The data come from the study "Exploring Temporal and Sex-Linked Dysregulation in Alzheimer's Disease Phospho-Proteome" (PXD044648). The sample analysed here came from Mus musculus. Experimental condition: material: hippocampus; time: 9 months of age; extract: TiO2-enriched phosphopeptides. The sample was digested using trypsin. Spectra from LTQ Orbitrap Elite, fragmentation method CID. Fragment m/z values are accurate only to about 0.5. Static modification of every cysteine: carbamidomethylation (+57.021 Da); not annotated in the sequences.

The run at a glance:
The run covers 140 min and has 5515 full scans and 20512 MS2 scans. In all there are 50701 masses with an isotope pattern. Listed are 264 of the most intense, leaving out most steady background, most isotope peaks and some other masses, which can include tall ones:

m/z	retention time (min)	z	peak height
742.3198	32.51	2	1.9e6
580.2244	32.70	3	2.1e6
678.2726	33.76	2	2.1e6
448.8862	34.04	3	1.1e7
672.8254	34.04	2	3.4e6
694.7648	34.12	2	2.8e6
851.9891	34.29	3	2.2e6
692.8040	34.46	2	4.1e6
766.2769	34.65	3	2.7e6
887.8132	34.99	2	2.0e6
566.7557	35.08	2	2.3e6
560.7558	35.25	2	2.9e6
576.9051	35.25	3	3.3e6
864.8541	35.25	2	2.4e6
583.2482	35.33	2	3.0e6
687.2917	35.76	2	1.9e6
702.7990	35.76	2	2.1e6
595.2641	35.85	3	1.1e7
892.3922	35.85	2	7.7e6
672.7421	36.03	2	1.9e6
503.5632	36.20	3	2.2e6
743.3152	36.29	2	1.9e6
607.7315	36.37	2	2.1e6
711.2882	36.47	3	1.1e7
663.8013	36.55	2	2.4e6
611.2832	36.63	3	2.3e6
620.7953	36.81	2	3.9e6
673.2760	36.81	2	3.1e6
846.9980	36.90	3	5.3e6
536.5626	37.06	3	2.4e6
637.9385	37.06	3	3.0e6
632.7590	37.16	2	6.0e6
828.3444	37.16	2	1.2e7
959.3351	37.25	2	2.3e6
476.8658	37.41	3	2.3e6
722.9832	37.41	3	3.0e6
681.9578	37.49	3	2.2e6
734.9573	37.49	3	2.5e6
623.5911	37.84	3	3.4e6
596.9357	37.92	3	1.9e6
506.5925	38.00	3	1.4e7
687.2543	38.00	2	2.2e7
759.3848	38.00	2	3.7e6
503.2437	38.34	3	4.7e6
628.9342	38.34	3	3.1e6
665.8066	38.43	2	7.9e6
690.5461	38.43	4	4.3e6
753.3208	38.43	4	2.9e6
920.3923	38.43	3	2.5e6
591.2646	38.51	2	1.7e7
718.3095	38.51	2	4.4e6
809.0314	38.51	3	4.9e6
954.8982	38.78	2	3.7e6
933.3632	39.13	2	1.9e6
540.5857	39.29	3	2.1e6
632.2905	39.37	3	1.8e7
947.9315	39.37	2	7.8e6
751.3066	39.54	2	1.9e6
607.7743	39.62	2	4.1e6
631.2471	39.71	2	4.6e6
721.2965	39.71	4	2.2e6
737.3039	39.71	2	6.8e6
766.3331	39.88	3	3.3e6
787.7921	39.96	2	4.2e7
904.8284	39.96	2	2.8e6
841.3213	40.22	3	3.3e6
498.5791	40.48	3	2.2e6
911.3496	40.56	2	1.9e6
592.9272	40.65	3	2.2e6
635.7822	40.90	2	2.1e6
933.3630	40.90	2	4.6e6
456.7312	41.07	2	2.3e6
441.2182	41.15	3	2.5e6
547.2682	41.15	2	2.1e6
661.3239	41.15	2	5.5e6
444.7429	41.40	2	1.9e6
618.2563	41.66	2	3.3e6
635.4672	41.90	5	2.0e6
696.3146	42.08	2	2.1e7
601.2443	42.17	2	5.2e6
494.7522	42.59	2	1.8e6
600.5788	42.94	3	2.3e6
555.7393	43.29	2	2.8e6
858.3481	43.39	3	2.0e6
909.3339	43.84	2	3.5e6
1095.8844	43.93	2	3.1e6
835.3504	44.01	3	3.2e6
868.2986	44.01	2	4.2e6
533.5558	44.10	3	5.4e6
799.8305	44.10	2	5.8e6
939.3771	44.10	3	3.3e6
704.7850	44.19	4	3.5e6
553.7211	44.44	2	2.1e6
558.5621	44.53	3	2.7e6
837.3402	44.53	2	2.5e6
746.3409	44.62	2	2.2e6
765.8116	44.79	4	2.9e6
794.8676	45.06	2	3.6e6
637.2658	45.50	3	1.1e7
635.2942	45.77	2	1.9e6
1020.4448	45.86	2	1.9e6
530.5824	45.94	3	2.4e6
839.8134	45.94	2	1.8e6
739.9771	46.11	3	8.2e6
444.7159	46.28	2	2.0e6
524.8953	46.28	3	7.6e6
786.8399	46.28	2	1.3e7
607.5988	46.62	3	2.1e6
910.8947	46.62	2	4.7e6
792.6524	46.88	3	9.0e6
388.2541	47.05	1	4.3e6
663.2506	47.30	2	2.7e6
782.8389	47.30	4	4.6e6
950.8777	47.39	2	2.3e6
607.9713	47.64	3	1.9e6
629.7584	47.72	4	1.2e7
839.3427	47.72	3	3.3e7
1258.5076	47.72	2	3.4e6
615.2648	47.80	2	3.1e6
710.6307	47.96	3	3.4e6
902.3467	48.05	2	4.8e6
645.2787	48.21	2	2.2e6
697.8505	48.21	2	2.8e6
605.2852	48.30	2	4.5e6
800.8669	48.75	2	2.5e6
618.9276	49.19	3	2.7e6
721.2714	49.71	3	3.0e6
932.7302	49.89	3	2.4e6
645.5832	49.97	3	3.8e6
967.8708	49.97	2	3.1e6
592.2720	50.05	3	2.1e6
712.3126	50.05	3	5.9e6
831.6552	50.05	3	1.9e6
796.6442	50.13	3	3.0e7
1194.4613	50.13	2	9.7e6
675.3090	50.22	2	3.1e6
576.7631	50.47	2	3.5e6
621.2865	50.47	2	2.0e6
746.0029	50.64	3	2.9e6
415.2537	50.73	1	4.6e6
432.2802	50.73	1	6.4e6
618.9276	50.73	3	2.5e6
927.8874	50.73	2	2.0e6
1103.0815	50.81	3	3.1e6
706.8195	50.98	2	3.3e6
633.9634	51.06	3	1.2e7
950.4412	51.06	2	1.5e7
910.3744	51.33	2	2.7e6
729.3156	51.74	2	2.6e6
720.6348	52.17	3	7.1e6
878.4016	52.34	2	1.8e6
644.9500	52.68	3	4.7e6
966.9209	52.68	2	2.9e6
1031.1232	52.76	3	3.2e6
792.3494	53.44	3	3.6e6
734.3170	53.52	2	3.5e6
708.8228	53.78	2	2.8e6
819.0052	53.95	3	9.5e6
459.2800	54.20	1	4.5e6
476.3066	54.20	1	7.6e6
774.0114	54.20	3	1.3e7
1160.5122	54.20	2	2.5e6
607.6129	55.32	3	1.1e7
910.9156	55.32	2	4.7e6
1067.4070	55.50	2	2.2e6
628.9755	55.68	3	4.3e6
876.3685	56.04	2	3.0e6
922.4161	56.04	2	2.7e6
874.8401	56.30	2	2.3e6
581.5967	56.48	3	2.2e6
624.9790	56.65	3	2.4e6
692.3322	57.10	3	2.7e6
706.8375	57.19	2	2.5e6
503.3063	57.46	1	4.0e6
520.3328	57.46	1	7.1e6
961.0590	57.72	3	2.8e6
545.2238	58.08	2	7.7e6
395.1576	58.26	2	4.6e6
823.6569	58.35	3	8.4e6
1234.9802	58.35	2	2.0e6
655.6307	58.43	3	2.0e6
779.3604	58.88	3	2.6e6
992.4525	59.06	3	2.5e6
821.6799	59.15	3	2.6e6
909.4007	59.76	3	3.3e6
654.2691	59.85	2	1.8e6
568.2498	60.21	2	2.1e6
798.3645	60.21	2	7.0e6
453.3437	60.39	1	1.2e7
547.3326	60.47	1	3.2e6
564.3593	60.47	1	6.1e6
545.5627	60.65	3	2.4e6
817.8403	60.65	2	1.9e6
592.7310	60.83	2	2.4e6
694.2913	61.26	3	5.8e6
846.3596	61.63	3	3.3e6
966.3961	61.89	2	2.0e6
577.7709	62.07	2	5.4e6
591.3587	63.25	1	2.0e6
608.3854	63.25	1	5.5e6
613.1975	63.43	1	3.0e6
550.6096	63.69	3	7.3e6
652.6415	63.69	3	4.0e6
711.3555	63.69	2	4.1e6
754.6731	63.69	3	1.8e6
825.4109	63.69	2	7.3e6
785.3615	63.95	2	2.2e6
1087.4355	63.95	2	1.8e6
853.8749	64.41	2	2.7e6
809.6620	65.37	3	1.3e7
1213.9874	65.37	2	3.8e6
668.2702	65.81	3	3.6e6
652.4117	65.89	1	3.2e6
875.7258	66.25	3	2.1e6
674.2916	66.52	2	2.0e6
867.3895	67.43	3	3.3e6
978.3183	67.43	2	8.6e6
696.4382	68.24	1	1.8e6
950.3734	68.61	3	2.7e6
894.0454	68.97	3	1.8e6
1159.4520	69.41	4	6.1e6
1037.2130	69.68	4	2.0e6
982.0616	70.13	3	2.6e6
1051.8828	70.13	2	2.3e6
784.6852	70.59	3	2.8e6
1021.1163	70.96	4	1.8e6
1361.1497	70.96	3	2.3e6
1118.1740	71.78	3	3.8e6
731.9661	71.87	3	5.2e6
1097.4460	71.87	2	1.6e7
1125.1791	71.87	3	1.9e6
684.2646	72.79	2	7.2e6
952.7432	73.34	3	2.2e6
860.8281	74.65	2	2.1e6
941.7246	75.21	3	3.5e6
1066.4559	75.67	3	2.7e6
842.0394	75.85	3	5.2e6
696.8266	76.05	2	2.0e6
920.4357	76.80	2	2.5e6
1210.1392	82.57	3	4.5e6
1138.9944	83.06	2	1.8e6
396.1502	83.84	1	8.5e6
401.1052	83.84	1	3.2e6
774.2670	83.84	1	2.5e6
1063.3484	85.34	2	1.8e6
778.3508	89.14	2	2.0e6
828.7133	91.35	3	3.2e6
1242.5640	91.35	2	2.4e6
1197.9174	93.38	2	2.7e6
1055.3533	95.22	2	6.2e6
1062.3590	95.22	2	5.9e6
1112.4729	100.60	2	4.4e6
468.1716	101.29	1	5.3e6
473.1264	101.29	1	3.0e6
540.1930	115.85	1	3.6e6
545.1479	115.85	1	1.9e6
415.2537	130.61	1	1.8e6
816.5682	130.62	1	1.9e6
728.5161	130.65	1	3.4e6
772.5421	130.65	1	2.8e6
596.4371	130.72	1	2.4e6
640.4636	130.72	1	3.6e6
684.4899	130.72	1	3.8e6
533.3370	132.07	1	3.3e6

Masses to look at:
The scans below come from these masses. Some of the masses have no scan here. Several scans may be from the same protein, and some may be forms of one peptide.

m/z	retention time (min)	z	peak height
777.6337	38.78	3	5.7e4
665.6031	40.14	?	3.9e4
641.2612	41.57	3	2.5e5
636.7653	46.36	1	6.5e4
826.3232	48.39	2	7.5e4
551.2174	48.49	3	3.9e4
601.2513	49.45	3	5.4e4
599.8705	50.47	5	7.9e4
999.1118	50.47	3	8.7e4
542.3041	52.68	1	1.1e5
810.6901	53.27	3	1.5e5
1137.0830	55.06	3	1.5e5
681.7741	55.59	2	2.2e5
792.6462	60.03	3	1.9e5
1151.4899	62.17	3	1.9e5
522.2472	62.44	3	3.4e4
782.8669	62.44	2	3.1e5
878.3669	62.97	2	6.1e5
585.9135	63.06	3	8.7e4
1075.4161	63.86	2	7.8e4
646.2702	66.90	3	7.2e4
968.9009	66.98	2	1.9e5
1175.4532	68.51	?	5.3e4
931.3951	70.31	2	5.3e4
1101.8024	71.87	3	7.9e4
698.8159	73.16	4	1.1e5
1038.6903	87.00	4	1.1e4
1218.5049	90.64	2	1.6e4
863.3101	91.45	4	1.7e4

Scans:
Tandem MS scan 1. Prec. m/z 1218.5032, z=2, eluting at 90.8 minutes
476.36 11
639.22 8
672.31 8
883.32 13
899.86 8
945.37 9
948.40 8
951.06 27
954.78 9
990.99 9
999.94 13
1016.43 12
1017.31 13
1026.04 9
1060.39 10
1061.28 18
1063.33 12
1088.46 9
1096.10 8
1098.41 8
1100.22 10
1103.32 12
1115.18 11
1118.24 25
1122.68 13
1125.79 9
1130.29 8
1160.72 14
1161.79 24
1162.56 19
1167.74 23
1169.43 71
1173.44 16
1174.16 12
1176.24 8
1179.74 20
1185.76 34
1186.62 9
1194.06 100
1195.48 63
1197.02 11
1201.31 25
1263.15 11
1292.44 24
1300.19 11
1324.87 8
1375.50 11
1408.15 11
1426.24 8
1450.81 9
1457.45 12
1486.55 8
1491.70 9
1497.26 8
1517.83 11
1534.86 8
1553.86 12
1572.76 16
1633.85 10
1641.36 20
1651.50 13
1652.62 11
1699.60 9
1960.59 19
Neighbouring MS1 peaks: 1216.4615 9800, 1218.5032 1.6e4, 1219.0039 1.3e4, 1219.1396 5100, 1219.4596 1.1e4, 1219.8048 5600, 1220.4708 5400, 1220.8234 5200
Sequence: (ac)-ASGDDSPIFEDDES(ph)PLYSLEK - strong
Protein: Fas apoptotic inhibitory molecule 1 (Faim, D3Z3C1)
Peak annotations: p-98^2+ 1169.43 | y20^2+ 1161.79 | b17 1960.59 | b10 1061.28 | y13 1651.50 | y8 1016.43 | y13 isotope 1652.62 | y4 476.36 | y11 1375.50 | b16-98 1699.60 | b7 672.31 | b11 1176.24 | y5 639.22 | y12-18 1486.55

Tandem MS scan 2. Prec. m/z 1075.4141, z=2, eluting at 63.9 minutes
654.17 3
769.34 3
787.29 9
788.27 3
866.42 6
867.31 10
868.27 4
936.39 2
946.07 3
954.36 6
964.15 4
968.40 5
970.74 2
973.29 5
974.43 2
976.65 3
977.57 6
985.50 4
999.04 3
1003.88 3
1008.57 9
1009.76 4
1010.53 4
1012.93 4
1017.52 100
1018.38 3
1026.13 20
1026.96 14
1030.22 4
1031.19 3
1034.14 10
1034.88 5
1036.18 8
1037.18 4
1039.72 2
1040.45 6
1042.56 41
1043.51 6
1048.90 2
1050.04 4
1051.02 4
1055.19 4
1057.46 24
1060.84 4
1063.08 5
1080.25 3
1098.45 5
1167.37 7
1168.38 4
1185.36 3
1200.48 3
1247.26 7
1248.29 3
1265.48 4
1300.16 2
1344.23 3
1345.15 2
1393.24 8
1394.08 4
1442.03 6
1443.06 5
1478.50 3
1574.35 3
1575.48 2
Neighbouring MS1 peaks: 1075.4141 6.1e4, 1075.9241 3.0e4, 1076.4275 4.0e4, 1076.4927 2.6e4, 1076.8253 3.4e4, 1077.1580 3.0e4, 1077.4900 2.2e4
Sequence: unassigned

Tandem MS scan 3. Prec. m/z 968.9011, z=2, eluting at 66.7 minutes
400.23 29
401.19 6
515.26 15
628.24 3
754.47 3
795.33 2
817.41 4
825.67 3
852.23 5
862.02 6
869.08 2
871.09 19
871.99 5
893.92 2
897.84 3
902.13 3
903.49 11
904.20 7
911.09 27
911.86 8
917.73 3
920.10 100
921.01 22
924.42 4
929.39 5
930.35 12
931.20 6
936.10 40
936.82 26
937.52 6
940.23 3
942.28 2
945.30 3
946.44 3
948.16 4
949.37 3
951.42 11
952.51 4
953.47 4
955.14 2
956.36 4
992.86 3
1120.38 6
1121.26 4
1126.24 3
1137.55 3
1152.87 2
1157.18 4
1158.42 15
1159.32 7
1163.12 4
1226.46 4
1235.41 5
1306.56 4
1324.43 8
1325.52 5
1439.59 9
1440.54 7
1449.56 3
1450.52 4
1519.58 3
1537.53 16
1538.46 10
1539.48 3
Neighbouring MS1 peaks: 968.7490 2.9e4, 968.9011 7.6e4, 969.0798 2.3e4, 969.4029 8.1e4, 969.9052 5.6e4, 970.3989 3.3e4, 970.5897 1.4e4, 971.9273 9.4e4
Sequence: SSLAETLDS(ph)TGS(ph)LDPQR - strong; or SSLAETLDST(ph)GS(ph)LDPQR - very weak
Same sequence; the site is what is uncertain.
Protein: Solute carrier family 23 member 2 (Slc23a2, Q9EPR4)
Peak annotations for the first candidate: p-98^2+ 920.10 | y3 400.23 | b14 1537.53 | y4 515.26 | b14 isotope 1538.46 | b14-98 1439.59 | b13-98 1324.43 | b14-98 isotope 1440.54 | y3 isotope 401.19 | y9 1120.38 | y10 1235.41 | b13-98 isotope 1325.52 | y7 852.23 | a9 956.36 | y9 isotope 1121.26 | b8 817.41 | y12 1449.56 | y5 628.24 | b14-18 1519.58 | y10-98 1137.55 | y7-98 754.47 | y6 795.33

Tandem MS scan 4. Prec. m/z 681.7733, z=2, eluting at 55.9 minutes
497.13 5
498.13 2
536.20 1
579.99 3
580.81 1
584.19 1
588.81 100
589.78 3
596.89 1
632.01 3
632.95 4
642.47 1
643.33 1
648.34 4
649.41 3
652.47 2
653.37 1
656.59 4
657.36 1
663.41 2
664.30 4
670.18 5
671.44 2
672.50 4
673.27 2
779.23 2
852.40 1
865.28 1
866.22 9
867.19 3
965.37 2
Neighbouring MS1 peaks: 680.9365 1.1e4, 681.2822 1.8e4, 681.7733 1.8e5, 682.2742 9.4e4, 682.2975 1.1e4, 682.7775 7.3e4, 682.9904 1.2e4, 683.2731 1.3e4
Sequence: no reliable match

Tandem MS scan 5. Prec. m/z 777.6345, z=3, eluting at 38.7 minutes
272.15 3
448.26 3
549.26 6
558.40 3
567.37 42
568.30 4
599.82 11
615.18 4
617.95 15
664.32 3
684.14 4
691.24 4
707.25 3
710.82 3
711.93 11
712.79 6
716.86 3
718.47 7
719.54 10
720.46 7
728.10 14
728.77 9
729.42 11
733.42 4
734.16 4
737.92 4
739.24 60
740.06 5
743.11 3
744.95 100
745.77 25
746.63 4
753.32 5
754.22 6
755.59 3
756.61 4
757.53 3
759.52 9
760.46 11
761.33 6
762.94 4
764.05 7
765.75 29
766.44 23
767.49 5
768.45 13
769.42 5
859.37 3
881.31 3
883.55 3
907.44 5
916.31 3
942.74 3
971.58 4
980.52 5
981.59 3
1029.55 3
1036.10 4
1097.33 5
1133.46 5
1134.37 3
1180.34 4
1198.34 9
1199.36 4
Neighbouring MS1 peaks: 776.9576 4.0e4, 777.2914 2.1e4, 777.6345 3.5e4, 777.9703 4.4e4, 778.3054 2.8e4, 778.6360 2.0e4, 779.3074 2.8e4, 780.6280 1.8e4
Sequence: LEEQDSGGS(ph)NTPEQDDTSEGR - weak; or LEEQDS(ph)GGSNTPEQDDTSEGR - weak
Same sequence; the site is what is uncertain.
Protein: Microtubule-associated serine/threonine-protein kinase 1 (Mast1, Q9R1L5)
Peak annotations for the first candidate: p-98^3+ 744.95 | y10^2+ 567.37 | y15-98^2+ 766.44 | y11^2+ 617.95 | b14-98^2+ 728.10 | b7 759.52 | b11 1198.34 | y8 907.44 | y18^2+ 980.52 | b10 1097.33 | y10 1133.46 | b11 isotope 1199.36 | y14-98^2+ 737.92 | b5 615.18 | y6 664.32 | y17^2+ 916.31 | y4 448.26 | y10 isotope 1134.37

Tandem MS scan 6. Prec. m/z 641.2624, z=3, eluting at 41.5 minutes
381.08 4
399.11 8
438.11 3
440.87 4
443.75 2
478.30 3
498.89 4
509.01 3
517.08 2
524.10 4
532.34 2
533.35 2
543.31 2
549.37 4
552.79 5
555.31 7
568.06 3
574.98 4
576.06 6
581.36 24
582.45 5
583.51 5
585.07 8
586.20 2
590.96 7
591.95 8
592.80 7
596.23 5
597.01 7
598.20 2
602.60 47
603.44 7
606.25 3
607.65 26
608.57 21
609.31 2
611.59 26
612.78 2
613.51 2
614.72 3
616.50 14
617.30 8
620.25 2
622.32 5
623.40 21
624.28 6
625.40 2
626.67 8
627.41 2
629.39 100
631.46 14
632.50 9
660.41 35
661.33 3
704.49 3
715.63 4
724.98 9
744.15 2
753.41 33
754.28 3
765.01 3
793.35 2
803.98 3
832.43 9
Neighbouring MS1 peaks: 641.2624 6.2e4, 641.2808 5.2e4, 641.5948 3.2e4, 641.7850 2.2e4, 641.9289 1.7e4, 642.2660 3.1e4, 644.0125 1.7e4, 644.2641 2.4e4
Sequence: EEGTGESAGGS(ph)PARS(ph)LTR - moderate; or EEGTGESAGGS(ph)PARSLT(ph)R - very weak
Same sequence; the site is what is uncertain.
Protein: Syntaphilin (Snph, Q80U23)
Peak annotations for the first candidate: y12^2+ 660.41 | y14^2+ 753.41 | y12-98^2+ 611.59 | y10^2+ 581.36 | y16^2+ 832.43 | y13^2+ 724.98

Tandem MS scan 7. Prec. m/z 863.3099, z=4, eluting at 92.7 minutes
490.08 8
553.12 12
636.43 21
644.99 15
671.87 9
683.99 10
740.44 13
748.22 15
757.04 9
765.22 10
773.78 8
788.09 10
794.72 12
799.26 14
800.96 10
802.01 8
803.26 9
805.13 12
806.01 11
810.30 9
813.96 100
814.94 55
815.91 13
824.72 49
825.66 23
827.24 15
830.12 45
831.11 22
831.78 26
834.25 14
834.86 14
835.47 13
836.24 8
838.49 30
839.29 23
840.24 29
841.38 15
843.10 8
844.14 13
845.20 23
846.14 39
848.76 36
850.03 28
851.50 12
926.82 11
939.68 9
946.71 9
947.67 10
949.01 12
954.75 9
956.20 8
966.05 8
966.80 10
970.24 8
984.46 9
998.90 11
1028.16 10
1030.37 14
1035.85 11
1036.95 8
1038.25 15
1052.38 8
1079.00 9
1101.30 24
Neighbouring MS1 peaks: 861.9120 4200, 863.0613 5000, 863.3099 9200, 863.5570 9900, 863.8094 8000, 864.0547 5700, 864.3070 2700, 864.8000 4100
Sequence: no confident match

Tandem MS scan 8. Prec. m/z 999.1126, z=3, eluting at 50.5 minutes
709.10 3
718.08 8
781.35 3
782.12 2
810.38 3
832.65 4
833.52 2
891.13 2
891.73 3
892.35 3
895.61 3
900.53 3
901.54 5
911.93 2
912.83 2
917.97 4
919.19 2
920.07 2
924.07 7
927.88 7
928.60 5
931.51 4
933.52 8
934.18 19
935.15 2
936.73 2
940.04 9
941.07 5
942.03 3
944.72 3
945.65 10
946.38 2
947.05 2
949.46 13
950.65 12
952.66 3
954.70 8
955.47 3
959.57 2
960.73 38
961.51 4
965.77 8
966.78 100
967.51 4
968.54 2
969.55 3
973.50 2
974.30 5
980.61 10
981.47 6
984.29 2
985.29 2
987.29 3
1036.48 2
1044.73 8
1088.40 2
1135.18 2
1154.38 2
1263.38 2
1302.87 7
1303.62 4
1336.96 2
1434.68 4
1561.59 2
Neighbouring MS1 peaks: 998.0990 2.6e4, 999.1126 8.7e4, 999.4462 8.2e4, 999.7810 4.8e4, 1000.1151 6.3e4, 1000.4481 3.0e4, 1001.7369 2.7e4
Sequence: SHS(ph)PTHT(ph)PTPETKPPTEDELHQQIK - weak; or SHS(ph)PTHTPT(ph)PETKPPTEDELHQQIK - very weak; or S(ph)HSPTHT(ph)PTPETKPPTEDELHQQIK - very weak; or S(ph)HS(ph)PTHTPTPETKPPTEDELHQQIK - very weak
Same sequence; the site is what is uncertain.
Protein: Regulator of G-protein signaling 7 (Rgs7, O54829)
Peak annotations for the first candidate: p-98^3+ 966.78 | y16^2+ 945.65 | y12^2+ 718.08 | y18^2+ 1044.73 | y12 1434.68 | y14^2+ 832.65 | y7 895.61 | b7-98 810.38 | b13 1561.59 | y19^2+ 1135.18 | b9-18 1088.40

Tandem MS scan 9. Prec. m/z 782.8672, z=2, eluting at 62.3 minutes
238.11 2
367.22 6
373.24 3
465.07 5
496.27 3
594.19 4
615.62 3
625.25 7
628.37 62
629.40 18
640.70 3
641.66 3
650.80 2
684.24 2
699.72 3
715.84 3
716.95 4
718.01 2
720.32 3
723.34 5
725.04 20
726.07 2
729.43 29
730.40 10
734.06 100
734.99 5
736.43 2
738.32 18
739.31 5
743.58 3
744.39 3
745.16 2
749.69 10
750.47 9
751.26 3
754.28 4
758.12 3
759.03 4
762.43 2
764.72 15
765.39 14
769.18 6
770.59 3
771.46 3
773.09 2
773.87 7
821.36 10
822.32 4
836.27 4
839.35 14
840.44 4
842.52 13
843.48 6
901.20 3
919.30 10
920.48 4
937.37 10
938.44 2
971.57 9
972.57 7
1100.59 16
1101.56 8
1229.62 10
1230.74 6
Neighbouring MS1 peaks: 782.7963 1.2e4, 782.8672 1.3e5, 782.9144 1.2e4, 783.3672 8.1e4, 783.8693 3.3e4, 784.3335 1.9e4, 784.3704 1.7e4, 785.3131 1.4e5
Sequence: S(ph)PAEEELTPSAVVR - very strong
Protein: Pleckstrin homology domain-containing family A member 6 (Plekha6, Q7TQG1)
Peak annotations: p-98^2+ 734.06 | y6 628.37 | y7 729.43 | b7-98 738.32 | y6 isotope 629.40 | y10 1100.59 | b8-98 839.35 | y8 842.52 | y11 1229.62 | y7 isotope 730.40 | b8 937.37 | b8-18 919.30 | y9 971.57 | y10 isotope 1101.56 | y9 isotope 972.57 | b6-98 625.25 | p-18^2+ 773.87 | b4-98 367.22 | y11 isotope 1230.74 | y8 isotope 843.48 | b7-98 isotope 739.31 | b4 465.07 | b6 723.34 | b7 836.27 | b8-18 isotope 920.48 | b5 594.19 | b8-98 isotope 840.44 | b5-98 496.27 | y3 373.24 | b3-98 238.11 | b8 isotope 938.44

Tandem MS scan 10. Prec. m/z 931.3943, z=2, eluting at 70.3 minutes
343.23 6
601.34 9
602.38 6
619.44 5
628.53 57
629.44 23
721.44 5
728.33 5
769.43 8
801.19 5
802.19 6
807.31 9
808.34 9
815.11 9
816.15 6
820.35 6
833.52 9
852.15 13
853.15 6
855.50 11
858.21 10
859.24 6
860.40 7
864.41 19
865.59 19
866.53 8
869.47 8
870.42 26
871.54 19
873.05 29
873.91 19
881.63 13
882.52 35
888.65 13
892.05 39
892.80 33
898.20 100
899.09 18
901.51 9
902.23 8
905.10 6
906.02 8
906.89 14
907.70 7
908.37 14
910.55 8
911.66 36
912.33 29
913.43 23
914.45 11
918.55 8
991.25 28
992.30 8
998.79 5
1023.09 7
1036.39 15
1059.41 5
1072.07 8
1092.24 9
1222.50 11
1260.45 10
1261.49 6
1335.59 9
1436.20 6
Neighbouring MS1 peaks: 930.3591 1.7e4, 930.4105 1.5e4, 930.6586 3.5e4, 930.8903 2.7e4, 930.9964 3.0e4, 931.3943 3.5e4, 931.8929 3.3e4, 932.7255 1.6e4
Sequence: S(ph)MEVLSVTDGGS(ph)PVPAR - strong
Protein: BR serine/threonine kinase 2 (Brsk2, G3UWV4)
Peak annotations: p-98^2+ 882.52 | y10 1036.39 | y12 1222.50 | b7-18 808.34 | y13 1335.59 | y3 343.23 | y8 820.35 | b7-98 728.33 | y13-98^2+ 619.44

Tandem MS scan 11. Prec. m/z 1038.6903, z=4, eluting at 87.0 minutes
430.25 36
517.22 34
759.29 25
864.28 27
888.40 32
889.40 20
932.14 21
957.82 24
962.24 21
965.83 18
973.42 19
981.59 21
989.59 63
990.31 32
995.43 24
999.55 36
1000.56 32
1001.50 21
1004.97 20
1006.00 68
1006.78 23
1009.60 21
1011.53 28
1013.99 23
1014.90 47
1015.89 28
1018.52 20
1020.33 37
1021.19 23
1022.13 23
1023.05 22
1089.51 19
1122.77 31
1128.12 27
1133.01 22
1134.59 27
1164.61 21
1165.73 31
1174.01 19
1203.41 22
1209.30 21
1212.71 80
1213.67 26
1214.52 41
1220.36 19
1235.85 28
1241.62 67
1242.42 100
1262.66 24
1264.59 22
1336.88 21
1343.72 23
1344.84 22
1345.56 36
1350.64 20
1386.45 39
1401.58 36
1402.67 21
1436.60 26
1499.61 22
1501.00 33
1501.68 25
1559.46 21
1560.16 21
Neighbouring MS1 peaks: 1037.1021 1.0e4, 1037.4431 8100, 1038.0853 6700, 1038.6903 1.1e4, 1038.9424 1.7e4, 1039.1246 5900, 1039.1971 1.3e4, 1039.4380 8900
Sequence: (pyro)-QQQQQQQQQQQEQQHSS(ph)FEDELSEVFENQSPDAK - weak; or (pyro)-QQQQQQQQQQQEQQHS(ph)SFEDELSEVFENQSPDAK - very weak
Same sequence; the site is what is uncertain.
Protein: Chromogranin-A (Chga, P26339)
Peak annotations for the first candidate: y4 430.25 | b22^2+ 1401.58 | y5 517.22 | y8 888.40 | y10 1134.59 | y7 759.29 | b10 1264.59 | b25^2+ 1559.46 | y8 isotope 889.40 | y12 1350.64 | y9-17 1018.52 | b19-98^2+ 1174.01

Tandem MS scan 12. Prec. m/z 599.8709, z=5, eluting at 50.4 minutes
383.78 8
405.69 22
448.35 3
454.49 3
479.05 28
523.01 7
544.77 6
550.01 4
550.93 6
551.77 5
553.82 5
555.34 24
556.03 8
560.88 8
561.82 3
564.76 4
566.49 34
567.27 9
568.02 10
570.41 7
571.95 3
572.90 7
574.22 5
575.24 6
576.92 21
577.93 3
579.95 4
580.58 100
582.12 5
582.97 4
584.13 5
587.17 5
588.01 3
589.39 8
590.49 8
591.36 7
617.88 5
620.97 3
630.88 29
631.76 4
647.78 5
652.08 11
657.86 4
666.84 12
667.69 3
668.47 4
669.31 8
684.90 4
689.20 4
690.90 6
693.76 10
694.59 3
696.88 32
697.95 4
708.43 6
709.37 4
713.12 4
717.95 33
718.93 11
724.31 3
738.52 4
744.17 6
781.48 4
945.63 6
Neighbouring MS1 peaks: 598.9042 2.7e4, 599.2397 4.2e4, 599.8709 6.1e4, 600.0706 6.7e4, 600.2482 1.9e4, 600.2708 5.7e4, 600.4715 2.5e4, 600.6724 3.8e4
Sequence: S(ph)HS(ph)PTHTPTPETKPPTEDELHQQIK - weak; or SHS(ph)PTHT(ph)PTPETKPPTEDELHQQIK - very weak; or S(ph)HSPTHT(ph)PTPETKPPTEDELHQQIK - very weak; or SHS(ph)PTHTPT(ph)PETKPPTEDELHQQIK - very weak
Same sequence; the site is what is uncertain.
Protein: Regulator of G-protein signaling 7 (Rgs7, O54829), if the peptide is right
Peak annotations for the first candidate: p-98^5+ 580.58 | y12^2+ 717.95 | y18^3+ 696.88 | y16^3+ 630.88 | y14^3+ 555.34 | b7-98^2+ 405.69 | b11^2+ 666.84 | b5-18 652.08 | y11^2+ 669.31

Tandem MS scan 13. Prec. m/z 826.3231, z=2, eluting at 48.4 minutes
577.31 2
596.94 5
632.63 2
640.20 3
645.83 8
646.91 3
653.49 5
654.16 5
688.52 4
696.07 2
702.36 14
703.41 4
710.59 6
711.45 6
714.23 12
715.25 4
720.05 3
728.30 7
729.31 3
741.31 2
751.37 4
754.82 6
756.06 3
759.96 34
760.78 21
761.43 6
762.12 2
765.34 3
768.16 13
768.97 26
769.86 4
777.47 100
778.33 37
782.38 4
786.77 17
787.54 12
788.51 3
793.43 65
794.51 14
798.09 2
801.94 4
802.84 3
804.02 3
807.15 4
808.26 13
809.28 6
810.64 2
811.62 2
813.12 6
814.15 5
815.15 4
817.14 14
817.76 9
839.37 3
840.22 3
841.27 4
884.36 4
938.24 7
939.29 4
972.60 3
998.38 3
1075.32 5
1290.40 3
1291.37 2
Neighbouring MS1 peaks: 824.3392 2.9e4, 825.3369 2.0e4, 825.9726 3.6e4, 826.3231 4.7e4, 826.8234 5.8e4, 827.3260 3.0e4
Sequence: HGS(ph)YENAVHSGALDD - strong
Protein: T-complex protein 1 subunit alpha (Tcp1, P11983)
Peak annotations: p-98^2+ 777.47 | b14^2+ 759.96 | p-18^2+ 817.14 | b13^2+ 702.36 | b6 768.16 | y7 714.23 | y12^2+ or b12^2+ 645.83 | b8 938.24 | b9 1075.32 | b5 654.16 | y9 884.36 | b8 isotope 939.29 | y7 isotope 715.25 | b8-98 840.22 | y10 998.38 | b7-98 741.31 | y6 577.31

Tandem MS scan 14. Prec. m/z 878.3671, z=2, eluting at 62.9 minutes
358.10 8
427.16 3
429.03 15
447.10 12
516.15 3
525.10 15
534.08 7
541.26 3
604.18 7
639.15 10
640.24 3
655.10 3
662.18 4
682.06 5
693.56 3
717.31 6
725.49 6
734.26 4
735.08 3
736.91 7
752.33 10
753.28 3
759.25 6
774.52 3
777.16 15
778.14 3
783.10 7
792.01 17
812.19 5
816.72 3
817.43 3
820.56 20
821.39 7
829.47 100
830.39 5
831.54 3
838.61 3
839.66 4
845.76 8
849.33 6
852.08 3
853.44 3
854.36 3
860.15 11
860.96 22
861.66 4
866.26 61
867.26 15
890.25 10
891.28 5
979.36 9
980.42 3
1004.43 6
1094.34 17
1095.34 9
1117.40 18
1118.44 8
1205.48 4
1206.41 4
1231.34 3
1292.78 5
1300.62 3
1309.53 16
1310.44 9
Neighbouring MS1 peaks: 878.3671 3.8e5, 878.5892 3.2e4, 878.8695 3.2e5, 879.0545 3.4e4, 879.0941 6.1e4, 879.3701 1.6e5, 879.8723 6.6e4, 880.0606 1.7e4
Sequence: (ac)-MDSASQDINLNS(ph)PNK - very strong
Protein: Tumor protein D54 (Tpd52l2, Q9CYZ2)
Peak annotations: p-98^2+ 829.47 | y7 866.26 | b10 1117.40 | y9 1094.34 | y14^2+ 792.01 | y11 1309.53 | y4 525.10 | b7 777.16 | y7 isotope 867.26 | b4-18 429.03 | b4 447.10 | y5 639.15 | b8 890.25 | y6 752.33 | y8 979.36 | y9 isotope 1095.34 | y11 isotope 1310.44 | b10 isotope 1118.44 | b5 534.08 | b7-18 759.25 | b9 1004.43 | y7-17 849.33 | b8 isotope 891.28 | b6 662.18 | y10-17 1205.48 | y10-17 isotope 1206.41 | y6 isotope 753.28 | y8 isotope 980.42 | b11 1231.34 | b7 isotope 778.14 | y4-98 427.16 | y5-98 541.26 | y5 isotope 640.24 | b5-18 516.15

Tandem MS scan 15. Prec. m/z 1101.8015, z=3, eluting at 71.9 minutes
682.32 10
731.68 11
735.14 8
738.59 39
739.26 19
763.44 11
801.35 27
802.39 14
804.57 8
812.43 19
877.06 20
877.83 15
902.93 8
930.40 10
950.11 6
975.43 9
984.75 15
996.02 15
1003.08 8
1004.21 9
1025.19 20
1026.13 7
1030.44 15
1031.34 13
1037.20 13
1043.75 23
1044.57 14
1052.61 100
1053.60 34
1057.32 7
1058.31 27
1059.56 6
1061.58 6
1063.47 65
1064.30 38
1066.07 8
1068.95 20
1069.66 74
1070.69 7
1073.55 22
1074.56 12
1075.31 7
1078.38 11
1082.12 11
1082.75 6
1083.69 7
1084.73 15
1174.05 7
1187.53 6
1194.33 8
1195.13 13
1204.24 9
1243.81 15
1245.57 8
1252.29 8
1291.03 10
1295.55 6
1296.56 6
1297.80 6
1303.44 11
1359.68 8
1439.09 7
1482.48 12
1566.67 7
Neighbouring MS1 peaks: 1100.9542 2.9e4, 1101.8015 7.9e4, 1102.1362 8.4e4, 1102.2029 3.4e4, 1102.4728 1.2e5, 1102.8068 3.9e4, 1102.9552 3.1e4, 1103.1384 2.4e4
Sequence: QDITQLEESIRADT(ph)PS(ph)GDEQEPNGALDSK - moderate; or QDITQLEES(ph)IRADTPS(ph)GDEQEPNGALDSK - very weak; or QDIT(ph)QLEESIRADTPS(ph)GDEQEPNGALDSK - very weak
Same sequence; the site is what is uncertain.
Protein: SRSF protein kinase 1 (Srpk1, O70551), if the peptide is right
Peak annotations for the first candidate: y10 1058.31 | y8 801.35 | y15^2+ 812.43 | y18^2+ 996.02 | y8 isotope 802.39 | y23^2+ 1303.44 | y9 930.40 | b6-17 682.32 | y13 or y24^2+ 1359.68 | b21^2+ 1252.29 | y16^2+ 902.93 | y21^2+ 1174.05 | b11-17 1296.56 | b11-18 1295.55

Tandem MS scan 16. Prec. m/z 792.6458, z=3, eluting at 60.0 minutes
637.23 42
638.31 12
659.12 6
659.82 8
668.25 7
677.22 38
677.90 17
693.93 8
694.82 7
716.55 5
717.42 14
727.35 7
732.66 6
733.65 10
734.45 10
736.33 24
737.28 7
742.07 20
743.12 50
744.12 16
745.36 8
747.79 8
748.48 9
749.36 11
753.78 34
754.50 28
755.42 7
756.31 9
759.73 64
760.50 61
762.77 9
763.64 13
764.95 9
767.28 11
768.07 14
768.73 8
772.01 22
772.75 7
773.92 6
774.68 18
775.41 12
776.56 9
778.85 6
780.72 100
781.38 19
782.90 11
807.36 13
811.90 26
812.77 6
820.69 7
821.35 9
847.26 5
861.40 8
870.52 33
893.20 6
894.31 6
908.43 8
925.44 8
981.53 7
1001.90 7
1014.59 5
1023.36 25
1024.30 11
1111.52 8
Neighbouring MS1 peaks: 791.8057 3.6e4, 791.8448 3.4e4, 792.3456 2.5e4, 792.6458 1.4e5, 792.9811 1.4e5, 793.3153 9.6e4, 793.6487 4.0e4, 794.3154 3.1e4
Sequence: EEPLS(ph)EEEPCTSTAVPS(ph)PEK - strong
Protein: Nucleolar protein 58 (Nop58, Q6DFW4)
Peak annotations: p-98^3+ 759.73 | y5 637.23 | y12^2+ 677.22 | b15^2+ 870.52 | b8 1023.36 | y6 736.33 | b14-98^2+ 772.01 | y13^2+ 742.07 | y7 807.36 | b8 isotope 1024.30 | b8-98 925.44 | y8 908.43 | y6 isotope 737.28

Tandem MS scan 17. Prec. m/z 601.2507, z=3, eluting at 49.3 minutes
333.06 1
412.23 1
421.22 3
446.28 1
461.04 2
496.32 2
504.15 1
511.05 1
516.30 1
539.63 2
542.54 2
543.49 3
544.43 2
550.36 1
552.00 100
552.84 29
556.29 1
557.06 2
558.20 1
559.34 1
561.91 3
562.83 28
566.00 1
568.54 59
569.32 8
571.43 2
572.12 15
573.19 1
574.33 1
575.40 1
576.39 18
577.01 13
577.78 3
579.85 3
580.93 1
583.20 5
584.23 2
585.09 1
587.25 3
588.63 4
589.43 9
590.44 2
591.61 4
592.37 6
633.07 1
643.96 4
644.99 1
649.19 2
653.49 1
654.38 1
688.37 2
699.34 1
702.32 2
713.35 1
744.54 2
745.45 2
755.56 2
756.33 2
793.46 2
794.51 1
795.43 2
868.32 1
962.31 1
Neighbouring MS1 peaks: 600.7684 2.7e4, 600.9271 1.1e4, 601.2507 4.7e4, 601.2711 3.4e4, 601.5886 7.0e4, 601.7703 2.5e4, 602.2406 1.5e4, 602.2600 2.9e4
Sequence: ICLEAGS(ph)PTGSGDQSSR - strong
Protein: APC membrane recruitment protein 2 (Amer2, Q8CCJ4)
Peak annotations: p-98^3+ 568.54 | b11^2+ 577.01 | y5 592.37 | y13^2+ 643.96 | y11^2+ 579.85 | b5 587.25 | y8 793.46 | b12-98^2+ 557.06 | y8 isotope 794.51

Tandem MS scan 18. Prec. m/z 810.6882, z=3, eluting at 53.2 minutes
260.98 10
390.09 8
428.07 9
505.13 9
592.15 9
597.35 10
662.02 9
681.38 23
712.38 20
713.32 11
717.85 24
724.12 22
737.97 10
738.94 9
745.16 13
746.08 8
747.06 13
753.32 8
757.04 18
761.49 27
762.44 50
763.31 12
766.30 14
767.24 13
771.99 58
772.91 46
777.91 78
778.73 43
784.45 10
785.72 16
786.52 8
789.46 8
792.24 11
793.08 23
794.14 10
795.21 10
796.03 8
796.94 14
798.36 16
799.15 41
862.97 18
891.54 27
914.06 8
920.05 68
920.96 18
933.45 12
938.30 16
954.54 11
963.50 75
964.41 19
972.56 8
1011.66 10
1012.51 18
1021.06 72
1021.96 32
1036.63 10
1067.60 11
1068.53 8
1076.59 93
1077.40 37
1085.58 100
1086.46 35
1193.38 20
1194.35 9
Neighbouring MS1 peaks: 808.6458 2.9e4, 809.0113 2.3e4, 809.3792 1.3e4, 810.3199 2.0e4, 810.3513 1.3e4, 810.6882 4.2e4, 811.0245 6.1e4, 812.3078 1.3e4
Sequence: LFEDSGGNSGGSGGGGRPTLSS(ph)PEK - moderate; or LFEDSGGNSGGSGGGGRPTLS(ph)SPEK - very weak
Same sequence; the site is what is uncertain.
Protein: SLIT and NTRK-like protein 3 (Slitrk3, Q810B9)
Peak annotations for the first candidate: y23^2+ 1085.58 | p-98^3+ 777.91 | y21^2+ 963.50 | y22^2+ 1021.06 | y20^2+ 920.05 | y16^2+ 762.44 | y19^2+ 891.54 | y18^2+ 862.97 | y17-98^2+ 757.04 | y8 938.30 | b17^2+ 747.06 | y23-98^2+ 1036.63 | b2 260.98 | b17-18^2+ 737.97 | b5 592.15 | b4 505.13 | y13^2+ 662.02

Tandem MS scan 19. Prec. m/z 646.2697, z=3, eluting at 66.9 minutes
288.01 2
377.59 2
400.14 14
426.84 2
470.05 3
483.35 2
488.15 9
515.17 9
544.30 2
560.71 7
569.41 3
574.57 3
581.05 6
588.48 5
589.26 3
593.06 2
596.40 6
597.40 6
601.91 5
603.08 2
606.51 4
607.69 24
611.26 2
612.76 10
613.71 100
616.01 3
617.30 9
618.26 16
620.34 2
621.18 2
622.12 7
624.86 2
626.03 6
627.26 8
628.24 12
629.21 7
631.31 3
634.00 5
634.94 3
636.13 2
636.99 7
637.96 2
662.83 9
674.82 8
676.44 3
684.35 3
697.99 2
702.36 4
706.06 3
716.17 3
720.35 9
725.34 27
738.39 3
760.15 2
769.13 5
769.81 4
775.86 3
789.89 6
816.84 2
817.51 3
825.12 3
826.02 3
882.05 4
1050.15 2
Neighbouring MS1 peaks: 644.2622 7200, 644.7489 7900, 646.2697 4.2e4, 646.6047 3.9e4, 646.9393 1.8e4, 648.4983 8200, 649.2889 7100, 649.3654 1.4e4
The same neutral mass as scan 3, at another charge and at about the same time. Recurring here: that scan's y3, y4 and y5.
Sequence: SSLAETLDS(ph)TGS(ph)LDPQR - moderate; or SSLAETLDST(ph)GS(ph)LDPQR - very weak; or SSLAETLDS(ph)T(ph)GSLDPQR - very weak
Same sequence; the site is what is uncertain.
Protein: Solute carrier family 23 member 2 (Slc23a2, Q9EPR4)
Peak annotations for the first candidate: p-98^3+ 613.71 | y12^2+ 725.34 | y10^2+ 618.26 | y3 400.14 | y5 628.24 | b14-98^2+ 720.35 | b13-98^2+ 662.83 | b5 488.15 | y4 515.17 | y11^2+ 674.82 | y9^2+ 560.71 | y13^2+ 789.89 | b7 702.36 | b3 288.01

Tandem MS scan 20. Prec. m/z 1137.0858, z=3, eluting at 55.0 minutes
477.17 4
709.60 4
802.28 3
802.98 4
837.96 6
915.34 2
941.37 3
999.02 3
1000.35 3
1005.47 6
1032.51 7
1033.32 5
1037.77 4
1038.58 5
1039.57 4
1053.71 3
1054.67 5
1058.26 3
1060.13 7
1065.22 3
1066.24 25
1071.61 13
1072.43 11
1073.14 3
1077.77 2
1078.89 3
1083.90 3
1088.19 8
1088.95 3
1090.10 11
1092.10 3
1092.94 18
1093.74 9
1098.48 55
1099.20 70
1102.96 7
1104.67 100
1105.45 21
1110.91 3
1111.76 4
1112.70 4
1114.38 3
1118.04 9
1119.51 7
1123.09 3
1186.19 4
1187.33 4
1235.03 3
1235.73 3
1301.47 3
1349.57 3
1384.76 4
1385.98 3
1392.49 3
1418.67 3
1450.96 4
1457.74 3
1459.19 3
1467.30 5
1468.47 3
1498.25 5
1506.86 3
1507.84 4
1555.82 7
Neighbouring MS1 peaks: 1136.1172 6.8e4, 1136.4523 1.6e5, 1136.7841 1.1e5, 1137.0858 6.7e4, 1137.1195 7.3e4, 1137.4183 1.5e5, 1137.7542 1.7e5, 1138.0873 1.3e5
Sequence: TPTPLMANDS(ph)TETS(ph)EAGEEEEDHEGDSENK - very weak; or TPTPLMANDSTET(ph)S(ph)EAGEEEEDHEGDSENK - very weak; or TPTPLMANDS(ph)T(ph)ETSEAGEEEEDHEGDSENK - very weak; or TPTPLMANDS(ph)TET(ph)SEAGEEEEDHEGDSENK - very weak
Same sequence; the site is what is uncertain.
Protein: Synaptic vesicle membrane protein VAT-1 homolog-like (Vat1l, Q80TB8), if the peptide is right
Peak annotations for the first candidate: p-98^3+ 1104.67 | y27^2+ 1555.82 | y15^2+ 837.96 | y4 477.17 | y23^2+ 1349.57 | b9 941.37 | y21^2+ 1235.03 | y8 915.34

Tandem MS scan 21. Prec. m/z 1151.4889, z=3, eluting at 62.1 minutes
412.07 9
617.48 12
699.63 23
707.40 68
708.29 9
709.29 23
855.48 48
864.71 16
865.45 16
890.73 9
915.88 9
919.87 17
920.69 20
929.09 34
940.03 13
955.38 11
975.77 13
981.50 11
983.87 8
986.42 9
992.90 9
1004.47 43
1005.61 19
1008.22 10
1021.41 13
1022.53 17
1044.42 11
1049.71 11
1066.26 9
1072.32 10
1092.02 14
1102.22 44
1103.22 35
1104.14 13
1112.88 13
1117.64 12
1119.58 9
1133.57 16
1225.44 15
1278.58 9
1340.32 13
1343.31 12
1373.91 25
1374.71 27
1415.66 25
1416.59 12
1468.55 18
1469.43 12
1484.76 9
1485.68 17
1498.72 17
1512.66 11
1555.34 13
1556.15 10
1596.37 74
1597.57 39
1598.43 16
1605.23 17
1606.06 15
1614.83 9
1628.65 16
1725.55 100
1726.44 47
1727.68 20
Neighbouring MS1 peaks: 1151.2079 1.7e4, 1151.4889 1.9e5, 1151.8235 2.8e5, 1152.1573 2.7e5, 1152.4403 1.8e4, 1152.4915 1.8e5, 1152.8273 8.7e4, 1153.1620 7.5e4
Sequence: LEEGVAS(ph)DEEEAEGAEPGSAPGQEPEAPPPATPQ - weak
Protein: Myosin-14 (Myh14, Q6URW6), if the peptide is right
Peak annotations: b16 1725.55 | b15 or b32-18^2+ 1596.37 | y7 707.40 | b16 isotope 1726.44 | y10 1004.47 | b27^2+ 1373.91 | y14 1415.66 | y10 isotope 1005.61 | b13 1468.55 | b15-98 1498.72 | y11 1133.57 | b24^2+ 1225.44 | b13 isotope 1469.43 | y14 isotope 1416.59 | y10-18 986.42 | y7 isotope 708.29 | b19^2+ 983.87

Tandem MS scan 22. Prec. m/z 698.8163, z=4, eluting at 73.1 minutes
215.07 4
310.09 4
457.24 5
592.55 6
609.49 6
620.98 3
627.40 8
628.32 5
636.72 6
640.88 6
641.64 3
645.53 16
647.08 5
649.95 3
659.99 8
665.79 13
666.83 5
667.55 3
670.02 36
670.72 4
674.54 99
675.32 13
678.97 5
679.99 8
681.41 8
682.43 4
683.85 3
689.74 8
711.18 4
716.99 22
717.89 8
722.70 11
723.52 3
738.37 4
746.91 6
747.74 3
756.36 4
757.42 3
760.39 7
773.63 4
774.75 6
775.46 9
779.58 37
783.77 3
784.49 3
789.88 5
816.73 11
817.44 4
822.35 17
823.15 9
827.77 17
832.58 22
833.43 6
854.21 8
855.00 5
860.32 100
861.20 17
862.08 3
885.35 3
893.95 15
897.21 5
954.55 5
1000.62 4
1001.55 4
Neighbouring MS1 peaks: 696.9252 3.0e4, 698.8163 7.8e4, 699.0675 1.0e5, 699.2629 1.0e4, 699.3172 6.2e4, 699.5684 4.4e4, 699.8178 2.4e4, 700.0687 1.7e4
Sequence: LTLEGLEEDEDDDDDKVS(ph)PTVLHK - strong; or LTLEGLEEDEDDDDDKVSPT(ph)VLHK - very weak
Same sequence; the site is what is uncertain.
Protein: Glycerophosphocholine phosphodiesterase GPCPD1 (Gpcpd1, Q8C0L9)
Peak annotations for the first candidate: y22^3+ 860.32 | p-98^4+ 674.54 | y20^3+ 779.58 | y14^2+ 832.58 | y23^3+ 893.95 | y18^3+ 722.70 | y17^3+ or b12^2+ 679.99 | b6 627.40 | b4 457.24 | y16^2+ 954.55 | b9 1000.62 | b7 756.36 | b2 215.07 | b8 885.35

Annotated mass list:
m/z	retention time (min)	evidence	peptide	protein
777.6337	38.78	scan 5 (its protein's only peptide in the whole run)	LEEQDSGGS(ph)NTPEQDDTSEGR (site uncertain)	Mast1 (rests on one peptide)
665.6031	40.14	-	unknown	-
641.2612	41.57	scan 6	EEGTGESAGGS(ph)PARS(ph)LTR (site uncertain)	Snph
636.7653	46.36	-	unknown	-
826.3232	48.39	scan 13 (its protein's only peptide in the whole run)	HGS(ph)YENAVHSGALDD	Tcp1 (rests on one peptide)
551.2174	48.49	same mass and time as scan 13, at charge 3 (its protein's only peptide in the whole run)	HGS(ph)YENAVHSGALDD	Tcp1 (rests on one peptide)
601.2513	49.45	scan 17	ICLEAGS(ph)PTGSGDQSSR	Amer2
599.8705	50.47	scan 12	S(ph)HS(ph)PTHTPTPETKPPTEDELHQQIK (only a guess)	Rgs7, if the peptide is right
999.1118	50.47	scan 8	SHS(ph)PTHT(ph)PTPETKPPTEDELHQQIK (site uncertain)	Rgs7
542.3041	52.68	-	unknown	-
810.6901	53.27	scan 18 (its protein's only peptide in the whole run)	LFEDSGGNSGGSGGGGRPTLSS(ph)PEK (site uncertain)	Slitrk3 (rests on one peptide)
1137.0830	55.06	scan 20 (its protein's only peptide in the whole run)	TPTPLMANDS(ph)TETS(ph)EAGEEEEDHEGDSENK (only a guess)	Vat1l, if the peptide is right (rests on one peptide)
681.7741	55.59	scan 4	unknown	-
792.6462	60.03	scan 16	EEPLS(ph)EEEPCTSTAVPS(ph)PEK	Nop58
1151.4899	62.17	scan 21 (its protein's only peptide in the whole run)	LEEGVAS(ph)DEEEAEGAEPGSAPGQEPEAPPPATPQ (uncertain)	Myh14, if the peptide is right (rests on one peptide)
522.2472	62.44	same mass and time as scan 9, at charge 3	S(ph)PAEEELTPSAVVR	Plekha6
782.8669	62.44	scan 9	S(ph)PAEEELTPSAVVR	Plekha6
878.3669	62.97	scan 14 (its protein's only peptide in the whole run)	(ac)-MDSASQDINLNS(ph)PNK	Tpd52l2 (rests on one peptide)
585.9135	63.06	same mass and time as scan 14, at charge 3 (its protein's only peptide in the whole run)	(ac)-MDSASQDINLNS(ph)PNK	Tpd52l2 (rests on one peptide)
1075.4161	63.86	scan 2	unknown	-
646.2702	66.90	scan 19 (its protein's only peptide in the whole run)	SSLAETLDS(ph)TGS(ph)LDPQR (site uncertain)	Slc23a2 (rests on one peptide)
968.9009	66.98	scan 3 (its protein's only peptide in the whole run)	SSLAETLDS(ph)TGS(ph)LDPQR (site uncertain)	Slc23a2 (rests on one peptide)
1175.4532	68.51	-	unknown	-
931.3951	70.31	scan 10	S(ph)MEVLSVTDGGS(ph)PVPAR	Brsk2
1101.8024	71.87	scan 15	QDITQLEESIRADT(ph)PS(ph)GDEQEPNGALDSK (uncertain)	Srpk1, if the peptide is right
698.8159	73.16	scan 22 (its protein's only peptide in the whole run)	LTLEGLEEDEDDDDDKVS(ph)PTVLHK (site uncertain)	Gpcpd1 (rests on one peptide)
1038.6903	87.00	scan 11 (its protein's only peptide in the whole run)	(pyro)-QQQQQQQQQQQEQQHSS(ph)FEDELSEVFENQSPDAK (site uncertain)	Chga (rests on one peptide)
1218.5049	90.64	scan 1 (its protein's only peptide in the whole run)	(ac)-ASGDDSPIFEDDES(ph)PLYSLEK	Faim (rests on one peptide)
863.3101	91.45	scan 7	unknown	-